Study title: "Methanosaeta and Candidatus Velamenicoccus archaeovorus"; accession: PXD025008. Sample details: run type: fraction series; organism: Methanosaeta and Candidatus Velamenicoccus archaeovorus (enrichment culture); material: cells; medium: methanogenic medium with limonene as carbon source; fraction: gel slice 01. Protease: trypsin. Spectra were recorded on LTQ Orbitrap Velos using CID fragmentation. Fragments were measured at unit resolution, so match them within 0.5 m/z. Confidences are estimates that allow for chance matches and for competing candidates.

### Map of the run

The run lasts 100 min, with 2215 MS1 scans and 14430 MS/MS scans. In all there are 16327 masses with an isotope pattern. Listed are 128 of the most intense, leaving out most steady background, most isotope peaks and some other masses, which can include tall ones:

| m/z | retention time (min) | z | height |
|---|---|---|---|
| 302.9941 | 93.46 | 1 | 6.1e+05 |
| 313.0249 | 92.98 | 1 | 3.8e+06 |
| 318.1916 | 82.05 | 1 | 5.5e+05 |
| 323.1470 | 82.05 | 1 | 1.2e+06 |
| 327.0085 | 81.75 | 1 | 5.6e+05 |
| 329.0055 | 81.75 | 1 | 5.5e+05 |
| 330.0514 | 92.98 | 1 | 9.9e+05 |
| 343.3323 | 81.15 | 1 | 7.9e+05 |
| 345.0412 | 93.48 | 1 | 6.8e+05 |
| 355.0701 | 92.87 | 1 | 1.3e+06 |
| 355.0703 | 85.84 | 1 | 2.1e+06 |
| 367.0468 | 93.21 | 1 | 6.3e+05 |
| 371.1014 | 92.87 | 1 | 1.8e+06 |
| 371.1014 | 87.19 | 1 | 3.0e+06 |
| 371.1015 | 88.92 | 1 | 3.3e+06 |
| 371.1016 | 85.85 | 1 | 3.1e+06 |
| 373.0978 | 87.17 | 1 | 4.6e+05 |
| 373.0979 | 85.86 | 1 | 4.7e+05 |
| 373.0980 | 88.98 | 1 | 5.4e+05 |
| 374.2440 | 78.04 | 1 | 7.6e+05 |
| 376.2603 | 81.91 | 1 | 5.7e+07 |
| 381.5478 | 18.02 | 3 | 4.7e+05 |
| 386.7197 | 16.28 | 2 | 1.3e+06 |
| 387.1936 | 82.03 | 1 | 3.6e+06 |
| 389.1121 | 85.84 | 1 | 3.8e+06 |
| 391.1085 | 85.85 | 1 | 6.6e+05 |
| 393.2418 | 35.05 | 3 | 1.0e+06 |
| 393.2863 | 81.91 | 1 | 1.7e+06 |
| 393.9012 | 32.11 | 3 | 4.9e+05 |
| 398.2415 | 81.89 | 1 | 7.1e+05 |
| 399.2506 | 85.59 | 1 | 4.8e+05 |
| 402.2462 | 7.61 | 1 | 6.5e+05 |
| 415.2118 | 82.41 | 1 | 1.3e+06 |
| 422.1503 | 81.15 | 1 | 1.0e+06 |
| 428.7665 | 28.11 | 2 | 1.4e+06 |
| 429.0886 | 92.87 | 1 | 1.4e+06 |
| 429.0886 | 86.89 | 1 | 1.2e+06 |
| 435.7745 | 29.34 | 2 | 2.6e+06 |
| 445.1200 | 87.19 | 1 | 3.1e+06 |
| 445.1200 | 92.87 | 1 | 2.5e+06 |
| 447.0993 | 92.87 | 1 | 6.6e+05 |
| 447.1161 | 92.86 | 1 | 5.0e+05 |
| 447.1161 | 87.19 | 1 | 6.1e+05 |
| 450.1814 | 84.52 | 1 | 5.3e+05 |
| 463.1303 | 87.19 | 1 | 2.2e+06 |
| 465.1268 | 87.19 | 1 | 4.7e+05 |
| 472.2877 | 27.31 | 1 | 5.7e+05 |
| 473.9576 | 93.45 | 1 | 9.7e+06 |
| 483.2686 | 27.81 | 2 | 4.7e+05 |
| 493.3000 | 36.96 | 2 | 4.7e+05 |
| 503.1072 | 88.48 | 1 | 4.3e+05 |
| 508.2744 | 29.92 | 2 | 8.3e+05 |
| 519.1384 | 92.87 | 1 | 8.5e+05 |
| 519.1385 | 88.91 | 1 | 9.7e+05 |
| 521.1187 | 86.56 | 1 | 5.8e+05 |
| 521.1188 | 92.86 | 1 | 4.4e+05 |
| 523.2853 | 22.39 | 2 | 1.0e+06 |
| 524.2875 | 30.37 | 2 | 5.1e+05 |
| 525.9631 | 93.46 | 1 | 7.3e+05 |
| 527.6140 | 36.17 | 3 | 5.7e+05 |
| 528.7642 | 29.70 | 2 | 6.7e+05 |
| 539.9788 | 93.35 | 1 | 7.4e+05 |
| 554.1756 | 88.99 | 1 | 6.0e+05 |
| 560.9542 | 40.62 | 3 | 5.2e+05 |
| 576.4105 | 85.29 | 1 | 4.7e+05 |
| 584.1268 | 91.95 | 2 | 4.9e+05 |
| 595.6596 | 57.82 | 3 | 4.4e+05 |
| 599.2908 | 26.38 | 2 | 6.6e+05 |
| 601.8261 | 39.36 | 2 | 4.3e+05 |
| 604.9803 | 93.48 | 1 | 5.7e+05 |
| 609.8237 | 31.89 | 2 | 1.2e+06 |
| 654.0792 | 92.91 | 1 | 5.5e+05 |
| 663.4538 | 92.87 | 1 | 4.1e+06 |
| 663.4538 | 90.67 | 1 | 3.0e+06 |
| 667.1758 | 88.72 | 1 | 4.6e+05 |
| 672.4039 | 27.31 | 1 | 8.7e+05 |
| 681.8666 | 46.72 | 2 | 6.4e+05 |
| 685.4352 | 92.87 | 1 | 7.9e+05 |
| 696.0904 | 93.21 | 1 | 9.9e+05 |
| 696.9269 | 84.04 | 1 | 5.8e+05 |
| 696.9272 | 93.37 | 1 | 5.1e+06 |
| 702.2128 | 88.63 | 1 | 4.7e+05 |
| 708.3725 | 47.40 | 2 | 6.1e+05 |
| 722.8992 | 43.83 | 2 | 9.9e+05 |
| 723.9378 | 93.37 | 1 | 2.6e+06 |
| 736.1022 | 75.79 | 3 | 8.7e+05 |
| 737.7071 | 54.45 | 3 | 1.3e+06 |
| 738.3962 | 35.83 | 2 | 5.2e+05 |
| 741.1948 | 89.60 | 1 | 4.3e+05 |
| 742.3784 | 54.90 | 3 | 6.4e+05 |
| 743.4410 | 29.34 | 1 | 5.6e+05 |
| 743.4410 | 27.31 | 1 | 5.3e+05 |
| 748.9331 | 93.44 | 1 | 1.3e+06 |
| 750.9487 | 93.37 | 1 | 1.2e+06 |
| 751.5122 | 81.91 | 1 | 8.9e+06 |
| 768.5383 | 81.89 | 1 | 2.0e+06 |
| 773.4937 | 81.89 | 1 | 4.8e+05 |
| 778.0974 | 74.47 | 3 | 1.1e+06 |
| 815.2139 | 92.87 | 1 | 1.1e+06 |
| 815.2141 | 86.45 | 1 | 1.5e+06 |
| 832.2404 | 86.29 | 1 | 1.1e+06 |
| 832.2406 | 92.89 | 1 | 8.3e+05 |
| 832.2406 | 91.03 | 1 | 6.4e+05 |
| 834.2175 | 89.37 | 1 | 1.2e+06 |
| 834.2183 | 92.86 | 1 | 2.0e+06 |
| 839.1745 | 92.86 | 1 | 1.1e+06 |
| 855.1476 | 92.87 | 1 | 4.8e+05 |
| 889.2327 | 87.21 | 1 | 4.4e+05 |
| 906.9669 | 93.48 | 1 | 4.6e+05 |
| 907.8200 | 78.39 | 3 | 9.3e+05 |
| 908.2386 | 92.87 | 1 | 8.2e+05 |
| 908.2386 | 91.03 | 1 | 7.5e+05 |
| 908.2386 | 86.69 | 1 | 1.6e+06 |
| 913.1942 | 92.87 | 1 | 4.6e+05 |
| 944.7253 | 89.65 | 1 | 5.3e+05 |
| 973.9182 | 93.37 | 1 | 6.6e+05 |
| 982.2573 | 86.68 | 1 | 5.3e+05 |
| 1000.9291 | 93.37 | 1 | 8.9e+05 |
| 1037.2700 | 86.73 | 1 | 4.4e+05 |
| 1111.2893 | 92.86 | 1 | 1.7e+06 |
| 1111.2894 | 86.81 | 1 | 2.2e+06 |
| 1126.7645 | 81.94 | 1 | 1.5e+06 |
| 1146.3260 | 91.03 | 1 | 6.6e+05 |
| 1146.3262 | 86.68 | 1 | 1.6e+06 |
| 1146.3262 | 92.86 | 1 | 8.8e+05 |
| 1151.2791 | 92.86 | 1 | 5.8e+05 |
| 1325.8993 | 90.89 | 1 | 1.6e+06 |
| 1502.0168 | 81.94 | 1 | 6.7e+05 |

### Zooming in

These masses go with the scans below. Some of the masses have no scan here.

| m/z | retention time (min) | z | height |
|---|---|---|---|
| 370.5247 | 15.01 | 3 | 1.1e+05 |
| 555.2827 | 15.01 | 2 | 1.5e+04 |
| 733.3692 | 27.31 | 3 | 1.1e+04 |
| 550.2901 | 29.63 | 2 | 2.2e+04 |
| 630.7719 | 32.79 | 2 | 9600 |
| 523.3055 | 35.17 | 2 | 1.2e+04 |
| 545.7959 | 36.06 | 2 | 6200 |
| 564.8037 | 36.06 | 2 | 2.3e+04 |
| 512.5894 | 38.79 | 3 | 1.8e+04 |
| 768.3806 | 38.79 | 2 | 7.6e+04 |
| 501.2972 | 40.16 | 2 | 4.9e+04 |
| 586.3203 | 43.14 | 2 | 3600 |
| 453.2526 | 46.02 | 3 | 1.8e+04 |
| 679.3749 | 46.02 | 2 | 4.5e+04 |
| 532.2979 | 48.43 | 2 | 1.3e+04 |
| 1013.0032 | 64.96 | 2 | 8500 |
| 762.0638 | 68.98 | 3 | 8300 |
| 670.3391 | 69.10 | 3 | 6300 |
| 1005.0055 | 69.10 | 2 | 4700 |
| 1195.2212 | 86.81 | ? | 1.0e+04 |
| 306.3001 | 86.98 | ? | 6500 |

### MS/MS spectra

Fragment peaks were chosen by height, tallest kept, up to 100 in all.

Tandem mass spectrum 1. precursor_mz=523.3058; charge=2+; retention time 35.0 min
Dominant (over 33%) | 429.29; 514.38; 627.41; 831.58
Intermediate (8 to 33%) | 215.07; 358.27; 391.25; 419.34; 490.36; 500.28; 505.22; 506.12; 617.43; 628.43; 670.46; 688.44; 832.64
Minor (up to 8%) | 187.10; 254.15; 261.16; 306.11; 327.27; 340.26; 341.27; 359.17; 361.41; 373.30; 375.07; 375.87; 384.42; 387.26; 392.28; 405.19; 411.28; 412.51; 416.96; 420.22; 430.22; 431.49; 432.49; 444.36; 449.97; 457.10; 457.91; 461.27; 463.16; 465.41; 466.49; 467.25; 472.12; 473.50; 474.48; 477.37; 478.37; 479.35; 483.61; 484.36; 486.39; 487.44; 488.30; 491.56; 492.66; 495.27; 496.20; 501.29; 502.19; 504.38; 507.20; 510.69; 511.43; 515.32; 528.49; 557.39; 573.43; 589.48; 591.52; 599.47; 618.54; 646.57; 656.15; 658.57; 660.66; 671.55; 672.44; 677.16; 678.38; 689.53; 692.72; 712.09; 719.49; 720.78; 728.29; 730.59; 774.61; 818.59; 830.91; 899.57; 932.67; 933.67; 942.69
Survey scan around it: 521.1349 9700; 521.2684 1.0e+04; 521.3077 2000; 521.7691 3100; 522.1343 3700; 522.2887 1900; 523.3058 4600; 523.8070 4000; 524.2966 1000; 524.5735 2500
Interpreted peaks: b2 = 215.07, b3-H2O = 254.15, y2 = 261.16, y3-H2O = 340.26, y3 = 358.27, y3 13C = 359.17, a4 = 391.25, y4-H2O = 411.28, b4 = 419.34, b4 13C = 420.22, y4 = 429.29, y4 13C = 430.22, a5 = 490.36, b5-H2O = 500.28, b5-H2O 13C = 501.29, precursor-H2O 2+ = 514.38, b6-H2O = 599.47, b6 = 617.43, b6 13C = 618.54, y6 = 627.41, y6 13C = 628.43, b7-H2O = 670.46, b7-H2O 13C = 671.55, b7 = 688.44, b7 13C = 689.53, y8 = 831.58, y8 13C = 832.64, b9 = 899.57, y9 = 932.67, y9 13C = 933.67
Matches:
* LTGFVVAPNK | 99%

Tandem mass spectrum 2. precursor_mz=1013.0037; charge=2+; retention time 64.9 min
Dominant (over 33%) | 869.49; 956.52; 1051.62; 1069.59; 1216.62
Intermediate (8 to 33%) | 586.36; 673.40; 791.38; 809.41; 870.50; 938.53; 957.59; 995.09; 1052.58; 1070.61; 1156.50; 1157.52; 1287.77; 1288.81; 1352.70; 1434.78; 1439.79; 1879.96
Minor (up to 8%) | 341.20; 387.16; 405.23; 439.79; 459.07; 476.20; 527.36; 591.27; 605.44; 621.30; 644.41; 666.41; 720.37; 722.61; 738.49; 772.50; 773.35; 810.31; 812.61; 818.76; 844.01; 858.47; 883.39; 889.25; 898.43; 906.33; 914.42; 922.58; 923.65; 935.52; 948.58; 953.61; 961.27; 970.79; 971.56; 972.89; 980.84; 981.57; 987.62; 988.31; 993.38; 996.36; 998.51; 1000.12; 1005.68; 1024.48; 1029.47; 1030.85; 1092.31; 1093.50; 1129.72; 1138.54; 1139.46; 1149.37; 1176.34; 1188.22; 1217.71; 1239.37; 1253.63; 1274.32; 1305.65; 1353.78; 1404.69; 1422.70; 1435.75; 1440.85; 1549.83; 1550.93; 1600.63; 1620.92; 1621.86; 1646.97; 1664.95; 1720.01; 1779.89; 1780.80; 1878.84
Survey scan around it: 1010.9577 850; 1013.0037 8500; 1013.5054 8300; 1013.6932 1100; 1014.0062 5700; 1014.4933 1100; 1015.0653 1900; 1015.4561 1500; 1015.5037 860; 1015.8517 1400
Interpreted peaks: b4-H2O = 387.16, b4 = 405.23, b5 = 476.20, y5 = 586.36, b6 = 591.27, y12 2+ = 644.41, y6 = 673.40, b7-H2O = 720.37, b7 = 738.49, y7 = 772.50, b8-H2O = 791.38, b8 = 809.41, b8 13C = 810.31, y8 = 869.49, y8 13C = 870.50, y9-H2O or b9-H2O = 938.53, y9 = 956.52, y9 13C = 957.59, b10-H2O or y10-H2O = 1051.62, y10 = 1069.59, y10 13C = 1070.61, b11-H2O = 1138.54, b11 = 1156.50, b11 13C = 1157.52, y11 = 1216.62, y11 13C = 1217.71, b12 = 1253.63, y12 = 1287.77, y12 13C = 1288.81, b13 = 1352.70, b13 13C = 1353.78, y13 = 1434.78, y13 13C = 1435.75, b14 = 1439.79, b14 13C = 1440.85, y14 = 1549.83, y14 13C = 1550.93, y15 = 1620.92, y15 13C = 1621.86, b16 = 1664.95, y16 = 1720.01, b17 = 1779.89, b17 13C = 1780.80, b18 = 1878.84
Matches:
* M(+15.99)TGVADFAFISPVSPQDVK | 99%

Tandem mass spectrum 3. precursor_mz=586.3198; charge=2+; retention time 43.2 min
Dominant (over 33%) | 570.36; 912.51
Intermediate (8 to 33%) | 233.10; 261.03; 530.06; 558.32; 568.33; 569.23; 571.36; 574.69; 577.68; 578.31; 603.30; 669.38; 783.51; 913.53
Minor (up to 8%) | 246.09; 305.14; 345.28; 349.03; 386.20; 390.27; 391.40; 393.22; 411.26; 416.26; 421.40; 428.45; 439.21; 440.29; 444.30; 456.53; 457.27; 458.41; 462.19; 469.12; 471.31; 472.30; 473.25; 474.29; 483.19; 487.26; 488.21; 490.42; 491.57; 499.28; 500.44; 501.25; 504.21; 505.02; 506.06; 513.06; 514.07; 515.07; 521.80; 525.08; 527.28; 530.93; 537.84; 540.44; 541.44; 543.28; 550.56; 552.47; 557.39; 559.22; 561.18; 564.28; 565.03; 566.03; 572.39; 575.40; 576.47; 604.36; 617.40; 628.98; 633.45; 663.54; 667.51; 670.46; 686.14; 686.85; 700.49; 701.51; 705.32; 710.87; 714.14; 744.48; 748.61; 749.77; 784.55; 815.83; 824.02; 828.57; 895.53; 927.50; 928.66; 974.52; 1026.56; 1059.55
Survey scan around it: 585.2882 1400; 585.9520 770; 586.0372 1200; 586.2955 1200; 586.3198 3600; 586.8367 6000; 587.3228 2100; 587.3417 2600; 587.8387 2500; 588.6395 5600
Interpreted peaks: nothing assigned
Matches: no reliable match

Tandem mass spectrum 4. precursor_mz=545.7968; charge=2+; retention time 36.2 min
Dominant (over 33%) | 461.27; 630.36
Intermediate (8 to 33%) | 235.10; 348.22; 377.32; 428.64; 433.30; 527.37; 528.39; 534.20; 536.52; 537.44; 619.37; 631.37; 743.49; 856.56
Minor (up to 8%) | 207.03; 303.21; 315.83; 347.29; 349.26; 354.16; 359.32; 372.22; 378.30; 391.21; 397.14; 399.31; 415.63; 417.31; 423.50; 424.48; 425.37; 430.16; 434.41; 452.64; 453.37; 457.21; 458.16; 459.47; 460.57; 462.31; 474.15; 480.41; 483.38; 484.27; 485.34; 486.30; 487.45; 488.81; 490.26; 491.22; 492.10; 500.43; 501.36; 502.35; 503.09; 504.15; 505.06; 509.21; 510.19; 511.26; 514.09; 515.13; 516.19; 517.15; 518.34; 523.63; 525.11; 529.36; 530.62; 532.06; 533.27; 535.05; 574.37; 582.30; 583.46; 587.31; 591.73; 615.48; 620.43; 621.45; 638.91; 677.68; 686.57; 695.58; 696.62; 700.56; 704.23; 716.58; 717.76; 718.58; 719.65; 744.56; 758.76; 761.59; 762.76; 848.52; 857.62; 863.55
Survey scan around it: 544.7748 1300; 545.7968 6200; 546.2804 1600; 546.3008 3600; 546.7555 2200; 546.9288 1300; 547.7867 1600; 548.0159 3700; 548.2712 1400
Interpreted peaks: b2 = 235.10, b3 = 348.22, y8 2+ = 428.64, a4 = 433.30, b4 = 461.27, b4 13C = 462.31, y5 = 533.27, y6 = 630.36, y6 13C = 631.37, y7 = 743.49, y7 13C = 744.56, y8 = 856.56, y8 13C = 857.62
Matches:
* YAIIPGTAER | 98%

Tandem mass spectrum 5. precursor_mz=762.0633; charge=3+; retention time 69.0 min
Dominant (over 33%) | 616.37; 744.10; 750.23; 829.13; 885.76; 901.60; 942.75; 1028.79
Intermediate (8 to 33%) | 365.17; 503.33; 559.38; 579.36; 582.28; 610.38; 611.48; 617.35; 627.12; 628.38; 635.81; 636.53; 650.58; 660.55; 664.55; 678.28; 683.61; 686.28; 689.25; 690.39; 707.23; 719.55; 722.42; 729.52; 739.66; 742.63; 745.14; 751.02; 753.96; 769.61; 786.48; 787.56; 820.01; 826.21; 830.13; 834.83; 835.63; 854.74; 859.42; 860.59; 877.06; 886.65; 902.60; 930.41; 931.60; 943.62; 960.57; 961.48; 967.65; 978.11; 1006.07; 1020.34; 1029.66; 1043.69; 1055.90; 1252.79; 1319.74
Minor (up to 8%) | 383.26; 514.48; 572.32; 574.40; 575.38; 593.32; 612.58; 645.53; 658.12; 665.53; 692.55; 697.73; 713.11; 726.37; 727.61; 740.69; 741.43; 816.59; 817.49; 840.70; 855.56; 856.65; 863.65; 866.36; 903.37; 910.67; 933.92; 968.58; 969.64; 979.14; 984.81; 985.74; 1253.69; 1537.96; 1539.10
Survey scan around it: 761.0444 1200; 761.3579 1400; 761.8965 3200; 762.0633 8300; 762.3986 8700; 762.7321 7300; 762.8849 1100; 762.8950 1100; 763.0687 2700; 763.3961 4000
Interpreted peaks: b4-H2O = 383.26, y5 = 559.38, y11 2+ = 572.32, b6-H2O = 610.38, b6-H2O 13C = 611.48, y6 = 616.37, y6 13C = 617.35, b6 = 628.38, b11 2+ = 635.81, y12 2+ = 650.58, b12-H2O 2+ = 683.61, y19 3+ = 686.28, b12 2+ = 692.55, y13 2+ = 707.23, y7 = 729.52, b13 2+ = 750.23, y8 = 786.48, y8 13C = 787.56, y15 2+ = 829.13, b15 2+ = 834.83, b16 2+ = 863.65, y16 2+ = 885.76, y9 = 901.60, y9 13C = 902.60, y17 2+ = 942.75, y18 2+ = 978.11, b19 2+ = 1006.07, y19 2+ = 1028.79, b20 2+ = 1055.90
Matches:
* EVTANIEDLRELDGLGGDLVR | 99%

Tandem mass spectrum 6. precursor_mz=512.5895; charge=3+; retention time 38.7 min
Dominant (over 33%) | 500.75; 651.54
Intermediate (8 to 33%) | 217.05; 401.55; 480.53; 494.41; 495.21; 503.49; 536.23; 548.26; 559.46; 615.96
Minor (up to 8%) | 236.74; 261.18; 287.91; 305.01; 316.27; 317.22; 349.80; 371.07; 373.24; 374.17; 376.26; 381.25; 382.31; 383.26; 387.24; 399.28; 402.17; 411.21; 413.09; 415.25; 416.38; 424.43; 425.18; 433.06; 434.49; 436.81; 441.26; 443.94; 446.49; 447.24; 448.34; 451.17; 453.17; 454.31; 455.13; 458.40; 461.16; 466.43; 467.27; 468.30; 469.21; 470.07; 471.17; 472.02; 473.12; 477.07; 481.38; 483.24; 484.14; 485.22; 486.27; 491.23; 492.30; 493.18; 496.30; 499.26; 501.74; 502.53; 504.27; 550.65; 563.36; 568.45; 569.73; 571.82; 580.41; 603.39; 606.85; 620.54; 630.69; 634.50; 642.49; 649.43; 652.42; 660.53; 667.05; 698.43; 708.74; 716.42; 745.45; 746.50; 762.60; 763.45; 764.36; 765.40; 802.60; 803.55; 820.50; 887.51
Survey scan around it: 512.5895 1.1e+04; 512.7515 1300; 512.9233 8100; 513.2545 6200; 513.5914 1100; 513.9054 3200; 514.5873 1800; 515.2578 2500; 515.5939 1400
Interpreted peaks: b2 = 217.05, y4 = 376.26, y5 = 447.24, y5 13C = 448.34, b10 2+ = 494.41, b11-H2O 2+ = 536.23, y6 = 548.26, y12-H2O 2+ = 559.46, y7 = 649.43, y14-H2O 2+ = 651.54, b7 = 716.42
Matches:
* TDALDSLGNTTAATGK | 99%

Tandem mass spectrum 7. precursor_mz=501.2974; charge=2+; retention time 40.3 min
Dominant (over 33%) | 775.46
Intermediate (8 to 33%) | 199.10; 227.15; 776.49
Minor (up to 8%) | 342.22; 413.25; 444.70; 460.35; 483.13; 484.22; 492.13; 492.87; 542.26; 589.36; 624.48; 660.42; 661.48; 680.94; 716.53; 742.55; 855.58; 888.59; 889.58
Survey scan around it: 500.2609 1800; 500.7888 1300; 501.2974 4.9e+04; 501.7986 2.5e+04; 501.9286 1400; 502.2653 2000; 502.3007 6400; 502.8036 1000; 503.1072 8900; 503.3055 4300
Interpreted peaks: a2 = 199.10, b2 = 227.15, b4 = 413.25, b5 = 542.26, y5 = 589.36, y6 = 660.42, y6 13C = 661.48, y7 = 775.46, y7 13C = 776.49, b8 = 855.58, y8 = 888.59, y8 13C = 889.58
Matches:
* ILDAETVIK | 99%

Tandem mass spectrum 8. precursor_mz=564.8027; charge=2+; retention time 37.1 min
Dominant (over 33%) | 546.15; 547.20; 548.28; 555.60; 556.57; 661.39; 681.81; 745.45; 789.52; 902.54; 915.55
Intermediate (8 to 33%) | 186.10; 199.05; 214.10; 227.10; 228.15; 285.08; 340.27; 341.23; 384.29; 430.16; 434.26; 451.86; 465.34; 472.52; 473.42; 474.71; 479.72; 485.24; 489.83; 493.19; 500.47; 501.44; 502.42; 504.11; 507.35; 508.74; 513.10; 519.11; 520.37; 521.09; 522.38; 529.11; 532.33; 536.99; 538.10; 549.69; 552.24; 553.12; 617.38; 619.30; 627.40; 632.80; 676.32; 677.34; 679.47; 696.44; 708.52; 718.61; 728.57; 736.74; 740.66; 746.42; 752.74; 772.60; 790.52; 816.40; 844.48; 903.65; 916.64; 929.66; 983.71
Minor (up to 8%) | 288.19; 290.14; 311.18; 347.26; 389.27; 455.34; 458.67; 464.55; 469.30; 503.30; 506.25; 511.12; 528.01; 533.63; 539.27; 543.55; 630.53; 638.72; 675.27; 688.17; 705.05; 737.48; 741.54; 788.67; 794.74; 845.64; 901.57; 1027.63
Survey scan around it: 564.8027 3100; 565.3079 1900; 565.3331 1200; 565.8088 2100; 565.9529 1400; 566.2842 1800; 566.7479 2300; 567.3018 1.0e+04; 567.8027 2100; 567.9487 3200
Interpreted peaks: a2 = 186.10, b2 = 214.10, b3 = 285.08, y2 = 290.14, b4 = 384.29, y3 = 389.27, y4 = 502.42, precursor-H2O 2+ = 555.60, y5 = 617.38, b6 = 627.40, y6 = 745.45, y6 13C = 746.42, y7 = 844.48, y7 13C = 845.64, y8 = 915.55, y8 13C = 916.64
Matches:
* NVAVQDIVDR | 99%

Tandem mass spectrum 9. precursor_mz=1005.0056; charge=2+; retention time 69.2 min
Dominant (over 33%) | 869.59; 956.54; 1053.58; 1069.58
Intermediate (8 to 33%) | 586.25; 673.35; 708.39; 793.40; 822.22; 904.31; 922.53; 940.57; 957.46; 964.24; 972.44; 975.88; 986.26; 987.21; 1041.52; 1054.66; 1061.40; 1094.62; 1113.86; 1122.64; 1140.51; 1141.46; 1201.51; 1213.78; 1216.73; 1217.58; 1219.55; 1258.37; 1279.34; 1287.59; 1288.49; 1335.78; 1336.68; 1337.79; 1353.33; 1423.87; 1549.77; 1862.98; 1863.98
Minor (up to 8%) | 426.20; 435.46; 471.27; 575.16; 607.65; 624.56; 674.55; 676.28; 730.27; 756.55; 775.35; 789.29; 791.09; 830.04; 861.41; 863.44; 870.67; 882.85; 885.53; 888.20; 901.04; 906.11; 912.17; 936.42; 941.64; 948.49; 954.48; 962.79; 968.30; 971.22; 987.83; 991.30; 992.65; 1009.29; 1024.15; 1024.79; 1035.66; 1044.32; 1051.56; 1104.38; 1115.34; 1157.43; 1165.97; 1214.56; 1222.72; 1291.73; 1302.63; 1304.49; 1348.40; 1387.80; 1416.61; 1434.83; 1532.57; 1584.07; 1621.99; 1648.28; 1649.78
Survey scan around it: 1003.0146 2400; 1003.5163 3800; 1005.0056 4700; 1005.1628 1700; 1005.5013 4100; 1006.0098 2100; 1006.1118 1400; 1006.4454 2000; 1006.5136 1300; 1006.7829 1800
Relative to scan 2, this peptide measures about 16.00 Da lighter. Recurring here: that scan's y6, y8, y9, y10, y11, y12, y13 and y14. Shifted by that mass: scan 2's b6 to 575.16, b8 to 793.40, b11 to 1140.51, b13 to 1336.68, b14 to 1423.87.
Interpreted peaks: y4-H2O = 471.27, b6 = 575.16, y5 = 586.25, y6 = 673.35, b8-H2O = 775.35, b8 = 793.40, y8 = 869.59, y8 13C = 870.67, b9-H2O = 922.53, b9 = 940.57, b9 13C = 941.64, y9 = 956.54, y9 13C = 957.46, b10-H2O = 1035.66, y10-H2O = 1051.56, b10 = 1053.58, b10 13C = 1054.66, y10 = 1069.58, b11-H2O = 1122.64, b11 = 1140.51, b11 13C = 1141.46, y11 = 1216.73, y11 13C = 1217.58, b12-H2O = 1219.55, y12 = 1287.59, y12 13C = 1288.49, b13 = 1336.68, b13 13C = 1337.79, b14 = 1423.87, y13 = 1434.83, y14 = 1549.77, b18 = 1862.98, b18 13C = 1863.98
Matches:
* MTGVADFAFISPVSPQDVK | 99%

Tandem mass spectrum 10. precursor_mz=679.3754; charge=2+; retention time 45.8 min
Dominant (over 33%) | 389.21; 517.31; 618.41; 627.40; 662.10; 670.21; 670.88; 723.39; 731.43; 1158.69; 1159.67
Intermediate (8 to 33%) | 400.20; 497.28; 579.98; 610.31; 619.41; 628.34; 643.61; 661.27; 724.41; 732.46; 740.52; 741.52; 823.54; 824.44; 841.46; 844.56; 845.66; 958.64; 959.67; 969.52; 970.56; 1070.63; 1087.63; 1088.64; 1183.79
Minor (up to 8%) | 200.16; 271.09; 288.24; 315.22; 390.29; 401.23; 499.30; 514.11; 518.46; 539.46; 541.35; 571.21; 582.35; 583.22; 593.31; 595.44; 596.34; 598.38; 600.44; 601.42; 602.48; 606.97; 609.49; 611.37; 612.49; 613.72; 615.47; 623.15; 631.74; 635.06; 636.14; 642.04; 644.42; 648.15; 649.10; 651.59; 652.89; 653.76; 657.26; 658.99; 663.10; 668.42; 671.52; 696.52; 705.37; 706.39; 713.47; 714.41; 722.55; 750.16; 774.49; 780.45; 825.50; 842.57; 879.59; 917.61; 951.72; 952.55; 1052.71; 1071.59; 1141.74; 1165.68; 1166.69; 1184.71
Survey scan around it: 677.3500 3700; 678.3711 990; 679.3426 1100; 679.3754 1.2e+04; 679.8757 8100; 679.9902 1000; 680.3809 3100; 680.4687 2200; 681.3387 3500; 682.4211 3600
Interpreted peaks: b2 = 200.16, b3 = 271.09, y2 = 288.24, y3 = 389.21, y3 13C = 390.29, b4 = 400.20, b4 13C = 401.23, b5-NH3 = 497.28, y4-H2O = 499.30, y4 = 517.31, y4 13C = 518.46, y10 2+ = 579.98, y5-H2O = 600.44, b6-NH3 = 610.31, b6-NH3 13C = 611.37, y5 = 618.41, y5 13C = 619.41, b6 = 627.40, b6 13C = 628.34, precursor-H2O 2+ = 670.21, y6-H2O = 713.47, y6-NH3 = 714.41, b7-NH3 = 723.39, b7-NH3 13C = 724.41, y6 = 731.43, y6 13C = 732.46, b7 = 740.52, b7 13C = 741.52, b8-H2O = 823.54, b8-NH3 = 824.44, b8-NH3 13C = 825.50, b8 = 841.46, b8 13C = 842.57, y7 = 844.56, y7 13C = 845.66, b9-NH3 = 952.55, y8 = 958.64, y8 13C = 959.67, b9 = 969.52, b9 13C = 970.56, b10 = 1070.63, b10 13C = 1071.59, y9 = 1087.63, y9 13C = 1088.64, y10-NH3 = 1141.74, y10 = 1158.69, y10 13C = 1159.67, b11-H2O = 1165.68, b11 = 1183.79, b11 13C = 1184.71
Matches:
* AQAENLLTQTLR | 99%

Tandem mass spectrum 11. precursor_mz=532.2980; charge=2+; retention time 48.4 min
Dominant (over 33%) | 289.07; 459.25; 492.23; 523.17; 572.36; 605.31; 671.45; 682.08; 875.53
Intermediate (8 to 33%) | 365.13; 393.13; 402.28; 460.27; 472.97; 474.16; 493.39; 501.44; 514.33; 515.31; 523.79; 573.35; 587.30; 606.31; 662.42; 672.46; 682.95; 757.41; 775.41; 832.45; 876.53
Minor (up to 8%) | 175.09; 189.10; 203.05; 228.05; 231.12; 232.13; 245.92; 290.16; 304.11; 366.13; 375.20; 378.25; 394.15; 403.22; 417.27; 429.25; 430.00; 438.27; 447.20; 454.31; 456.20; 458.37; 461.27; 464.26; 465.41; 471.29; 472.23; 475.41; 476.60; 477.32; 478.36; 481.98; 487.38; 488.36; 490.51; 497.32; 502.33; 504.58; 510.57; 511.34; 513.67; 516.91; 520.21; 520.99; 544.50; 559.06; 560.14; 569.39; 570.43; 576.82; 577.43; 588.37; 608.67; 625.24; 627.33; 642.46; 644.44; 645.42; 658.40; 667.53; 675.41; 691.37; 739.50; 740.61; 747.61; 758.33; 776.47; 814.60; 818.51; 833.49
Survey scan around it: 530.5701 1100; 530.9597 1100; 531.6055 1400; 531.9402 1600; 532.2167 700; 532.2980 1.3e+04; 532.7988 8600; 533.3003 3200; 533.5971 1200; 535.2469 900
Interpreted peaks: y1 = 175.09, b2 = 189.10, b3-H2O = 228.05, y2 = 232.13, y3 = 289.07, a4 = 365.13, b4-H2O = 375.20, b4 = 393.13, b4 13C = 394.15, y4 = 402.28, y4 13C = 403.22, y5 = 459.25, y5 13C = 460.27, y10-H2O 2+ = 472.97, b5-H2O = 474.16, b5 = 492.23, b5 13C = 493.39, precursor-H2O 2+ = 523.17, y6 = 572.36, y6 13C = 573.35, b6-H2O = 587.30, b6-H2O 13C = 588.37, b6 = 605.31, b6 13C = 606.31, b7 = 662.42, y7 = 671.45, y7 13C = 672.46, b8-H2O = 757.41, b8-H2O 13C = 758.33, b8 = 775.41, b8 13C = 776.47, y8 = 818.51, b9 = 832.45, b9 13C = 833.49, y9 = 875.53, y9 13C = 876.53
Matches:
* TSGFVLGLGGR | 99%

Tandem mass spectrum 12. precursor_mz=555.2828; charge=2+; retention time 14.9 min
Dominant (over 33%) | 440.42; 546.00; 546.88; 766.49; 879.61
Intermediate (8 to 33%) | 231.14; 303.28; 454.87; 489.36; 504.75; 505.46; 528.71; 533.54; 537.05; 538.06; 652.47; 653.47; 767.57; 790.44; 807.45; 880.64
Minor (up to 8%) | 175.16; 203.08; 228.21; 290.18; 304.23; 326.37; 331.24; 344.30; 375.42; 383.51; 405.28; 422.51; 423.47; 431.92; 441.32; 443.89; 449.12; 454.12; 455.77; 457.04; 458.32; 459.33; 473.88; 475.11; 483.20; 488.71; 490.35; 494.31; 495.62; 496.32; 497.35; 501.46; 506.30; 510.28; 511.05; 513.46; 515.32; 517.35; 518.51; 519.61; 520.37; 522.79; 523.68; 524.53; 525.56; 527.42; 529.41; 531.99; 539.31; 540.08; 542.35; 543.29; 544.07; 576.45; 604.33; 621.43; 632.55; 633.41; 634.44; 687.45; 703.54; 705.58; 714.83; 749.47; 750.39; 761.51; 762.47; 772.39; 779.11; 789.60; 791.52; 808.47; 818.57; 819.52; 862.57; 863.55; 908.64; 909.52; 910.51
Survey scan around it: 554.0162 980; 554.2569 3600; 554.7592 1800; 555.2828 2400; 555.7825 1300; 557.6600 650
Interpreted peaks: y1 = 175.16, b2 = 231.14, y2 = 303.28, b3 = 344.30, y7 2+ = 440.42, b4 = 458.32, y4 = 489.36, y4 13C = 490.35, y8 2+ = 504.75, precursor-H2O 2+ = 546.00, b5-NH3 = 604.33, b5 = 621.43, y5 = 652.47, y5 13C = 653.47, y6-NH3 = 749.47, y6-NH3 13C = 750.39, y6 = 766.49, y6 13C = 767.57, b7-NH3 = 790.44, b7-NH3 13C = 791.52, b7 = 807.45, b7 13C = 808.47, y7-NH3 = 862.57, y7-NH3 13C = 863.55, y7 = 879.61, y7 13C = 880.64
Matches:
* TELNYGEKR | 99%

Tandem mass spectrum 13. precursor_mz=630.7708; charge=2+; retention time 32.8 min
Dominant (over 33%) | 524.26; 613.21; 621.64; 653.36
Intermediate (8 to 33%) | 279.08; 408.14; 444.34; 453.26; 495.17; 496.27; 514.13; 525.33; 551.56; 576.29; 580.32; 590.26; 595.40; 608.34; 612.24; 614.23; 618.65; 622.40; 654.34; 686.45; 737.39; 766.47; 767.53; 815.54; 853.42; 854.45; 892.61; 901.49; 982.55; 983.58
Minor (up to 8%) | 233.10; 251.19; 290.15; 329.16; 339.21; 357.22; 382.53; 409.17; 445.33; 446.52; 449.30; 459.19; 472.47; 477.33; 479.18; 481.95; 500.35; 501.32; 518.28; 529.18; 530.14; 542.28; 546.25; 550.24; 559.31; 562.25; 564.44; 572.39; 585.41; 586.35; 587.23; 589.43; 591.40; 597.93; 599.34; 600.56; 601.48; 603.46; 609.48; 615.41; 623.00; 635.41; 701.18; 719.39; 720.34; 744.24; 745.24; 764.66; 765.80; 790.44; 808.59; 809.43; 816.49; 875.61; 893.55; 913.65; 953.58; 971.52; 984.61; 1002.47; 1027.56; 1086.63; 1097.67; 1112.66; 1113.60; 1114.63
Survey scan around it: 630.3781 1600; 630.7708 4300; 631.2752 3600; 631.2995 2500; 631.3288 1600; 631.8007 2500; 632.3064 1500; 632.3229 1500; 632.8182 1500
Interpreted peaks: a2 = 251.19, b2 = 279.08, y2 = 290.15, b3 = 408.14, b3 13C = 409.17, y3 = 453.26, b4 = 495.17, y4 = 524.26, y4 13C = 525.33, a5 = 580.32, b5-H2O = 590.26, b5-H2O 13C = 591.40, b5 = 608.34, b5 13C = 609.48, precursor-H2O 2+ = 621.64, y5 = 653.36, y5 13C = 654.34, b6-H2O = 719.39, b6 = 737.39, y6 = 766.47, y6 13C = 767.53, b7-H2O = 790.44, y7 = 853.42, y7 13C = 854.45, b8 = 971.52, y8 = 982.55, y8 13C = 983.58
Matches:
* YDESIEAYDR | 99%

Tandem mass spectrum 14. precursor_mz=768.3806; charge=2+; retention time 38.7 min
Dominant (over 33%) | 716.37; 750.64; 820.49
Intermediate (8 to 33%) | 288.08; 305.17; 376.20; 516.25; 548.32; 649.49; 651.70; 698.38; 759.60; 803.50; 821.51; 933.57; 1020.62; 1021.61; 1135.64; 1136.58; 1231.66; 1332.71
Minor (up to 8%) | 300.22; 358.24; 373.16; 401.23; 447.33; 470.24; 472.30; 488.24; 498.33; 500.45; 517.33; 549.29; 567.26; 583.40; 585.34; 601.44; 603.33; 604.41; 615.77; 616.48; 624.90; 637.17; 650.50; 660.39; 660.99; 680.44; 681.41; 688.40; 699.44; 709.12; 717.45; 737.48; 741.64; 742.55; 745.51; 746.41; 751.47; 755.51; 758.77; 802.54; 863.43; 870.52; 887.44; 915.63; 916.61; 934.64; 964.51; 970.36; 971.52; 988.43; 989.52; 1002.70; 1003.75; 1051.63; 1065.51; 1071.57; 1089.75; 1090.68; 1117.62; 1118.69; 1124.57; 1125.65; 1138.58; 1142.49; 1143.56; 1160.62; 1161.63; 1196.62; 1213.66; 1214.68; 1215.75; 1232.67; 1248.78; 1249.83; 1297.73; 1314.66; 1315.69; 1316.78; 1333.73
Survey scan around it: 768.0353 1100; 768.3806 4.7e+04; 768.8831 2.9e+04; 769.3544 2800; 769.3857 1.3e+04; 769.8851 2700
The same neutral mass as scan 6, in a different charge state and at about the same time. Recurring here: that scan's b7, y4, y5, y6 and y7.
Interpreted peaks: b3 = 288.08, y3 = 305.17, y4-H2O = 358.24, y4 = 376.20, b4 = 401.23, y5 = 447.33, b5-H2O = 498.33, b5 = 516.25, b5 13C = 517.33, y6 = 548.32, y6 13C = 549.29, b6-H2O = 585.34, b6 = 603.33, b6 13C = 604.41, y13 2+ = 624.90, y7 = 649.49, y7 13C = 650.50, a7 = 688.40, b7-H2O = 698.38, b7-H2O 13C = 699.44, b7 = 716.37, b7 13C = 717.45, b8-H2O = 755.51, precursor-H2O 2+ = 759.60, y9-H2O = 802.54, y9-NH3 = 803.50, y9 = 820.49, y9 13C = 821.51, b9-NH3 = 870.52, b9 = 887.44, y10-NH3 = 916.61, y10 = 933.57, y10 13C = 934.64, b10 = 988.43, b10 13C = 989.52, y11 = 1020.62, y11 13C = 1021.61, b11-H2O = 1071.57, y12-H2O = 1117.62, y12 = 1135.64, y12 13C = 1136.58, b12-NH3 = 1143.56, b12 = 1160.62, b12 13C = 1161.63, b13-H2O = 1213.66, b13-NH3 = 1214.68, b13-NH3 13C = 1215.75, b13 = 1231.66, b13 13C = 1232.67, y13 = 1248.78, y13 13C = 1249.83, b14-H2O = 1314.66, b14 = 1332.71, b14 13C = 1333.73
Matches:
* TDALDSLGNTTAATGK | 99%

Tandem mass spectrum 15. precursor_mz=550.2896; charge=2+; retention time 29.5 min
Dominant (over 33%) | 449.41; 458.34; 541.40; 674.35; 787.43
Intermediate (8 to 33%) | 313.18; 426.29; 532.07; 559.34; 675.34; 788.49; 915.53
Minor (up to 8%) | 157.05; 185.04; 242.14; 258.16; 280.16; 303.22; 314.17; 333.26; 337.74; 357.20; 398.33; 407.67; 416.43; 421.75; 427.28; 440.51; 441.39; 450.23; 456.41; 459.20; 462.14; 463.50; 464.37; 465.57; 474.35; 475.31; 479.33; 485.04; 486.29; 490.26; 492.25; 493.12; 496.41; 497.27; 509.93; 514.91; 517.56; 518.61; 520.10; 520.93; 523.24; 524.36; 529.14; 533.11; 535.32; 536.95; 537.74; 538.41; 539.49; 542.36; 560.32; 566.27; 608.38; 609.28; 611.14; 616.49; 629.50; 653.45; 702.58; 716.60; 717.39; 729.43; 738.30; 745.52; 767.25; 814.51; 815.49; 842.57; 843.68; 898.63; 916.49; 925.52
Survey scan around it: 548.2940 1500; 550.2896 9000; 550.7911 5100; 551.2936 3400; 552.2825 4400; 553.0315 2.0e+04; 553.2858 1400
Interpreted peaks: b2 = 185.04, y5 2+ = 280.16, b3 = 313.18, y3 = 333.26, a4 = 398.33, b4 = 426.29, b4 13C = 427.28, y8-H2O 2+ = 449.41, y8 2+ = 458.34, y9 2+ = 514.91, b5-H2O = 523.24, y5 = 559.34, y5 13C = 560.32, y6 = 674.35, y6 13C = 675.34, y7 = 787.43, y7 13C = 788.49, y8 = 915.53, y8 13C = 916.49
Matches:
* AIQIDPESAR | 99%

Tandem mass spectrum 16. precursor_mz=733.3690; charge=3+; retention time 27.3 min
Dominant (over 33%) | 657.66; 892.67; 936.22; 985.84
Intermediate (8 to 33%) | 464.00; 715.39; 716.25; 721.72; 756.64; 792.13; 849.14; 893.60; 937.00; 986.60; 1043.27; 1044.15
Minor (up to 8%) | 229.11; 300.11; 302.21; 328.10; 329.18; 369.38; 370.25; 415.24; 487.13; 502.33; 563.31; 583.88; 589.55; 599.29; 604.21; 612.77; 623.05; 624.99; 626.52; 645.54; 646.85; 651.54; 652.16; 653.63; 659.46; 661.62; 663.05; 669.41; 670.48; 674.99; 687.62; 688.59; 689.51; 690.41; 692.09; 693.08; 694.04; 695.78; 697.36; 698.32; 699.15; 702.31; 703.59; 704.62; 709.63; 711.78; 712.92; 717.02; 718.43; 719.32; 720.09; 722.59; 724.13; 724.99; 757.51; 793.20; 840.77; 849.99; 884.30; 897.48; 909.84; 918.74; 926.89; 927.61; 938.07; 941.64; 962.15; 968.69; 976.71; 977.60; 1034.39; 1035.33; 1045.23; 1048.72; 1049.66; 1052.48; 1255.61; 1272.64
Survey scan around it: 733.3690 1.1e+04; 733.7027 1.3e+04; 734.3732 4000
Interpreted peaks: b2 = 229.11, b3 = 328.10, b4 = 415.24, y8 2+ = 464.00, y19 3+ = 657.66, y13 2+ = 712.92, y6-NH3 = 715.39, y14 2+ = 756.64, y15 2+ = 792.13, y16 2+ = 849.14, y17 2+ = 892.67, y18 2+ = 936.22, b19 2+ = 962.15, y19 2+ = 985.84, y20 2+ = 1043.27
Matches:
* IDVSSNASQAEAVPPQKAEEK | 99%

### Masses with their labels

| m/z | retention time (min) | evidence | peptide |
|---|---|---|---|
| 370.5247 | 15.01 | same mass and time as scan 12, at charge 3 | TELNYGEKR |
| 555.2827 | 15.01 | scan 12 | TELNYGEKR |
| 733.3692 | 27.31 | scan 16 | IDVSSNASQAEAVPPQKAEEK |
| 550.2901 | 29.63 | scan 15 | AIQIDPESAR |
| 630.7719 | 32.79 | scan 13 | YDESIEAYDR |
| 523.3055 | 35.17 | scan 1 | LTGFVVAPNK |
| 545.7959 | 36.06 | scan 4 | YAIIPGTAER |
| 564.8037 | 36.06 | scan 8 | NVAVQDIVDR |
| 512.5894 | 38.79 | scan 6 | TDALDSLGNTTAATGK |
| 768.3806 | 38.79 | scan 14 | TDALDSLGNTTAATGK |
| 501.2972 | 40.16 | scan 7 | ILDAETVIK |
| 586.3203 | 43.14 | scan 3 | unlabelled |
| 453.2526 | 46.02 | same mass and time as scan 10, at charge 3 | AQAENLLTQTLR |
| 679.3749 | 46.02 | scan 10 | AQAENLLTQTLR |
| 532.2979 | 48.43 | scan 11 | TSGFVLGLGGR |
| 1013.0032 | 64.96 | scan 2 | M(+15.99)TGVADFAFISPVSPQDVK |
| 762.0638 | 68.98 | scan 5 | EVTANIEDLRELDGLGGDLVR |
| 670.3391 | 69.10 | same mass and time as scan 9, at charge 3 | MTGVADFAFISPVSPQDVK |
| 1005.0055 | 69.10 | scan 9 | MTGVADFAFISPVSPQDVK |
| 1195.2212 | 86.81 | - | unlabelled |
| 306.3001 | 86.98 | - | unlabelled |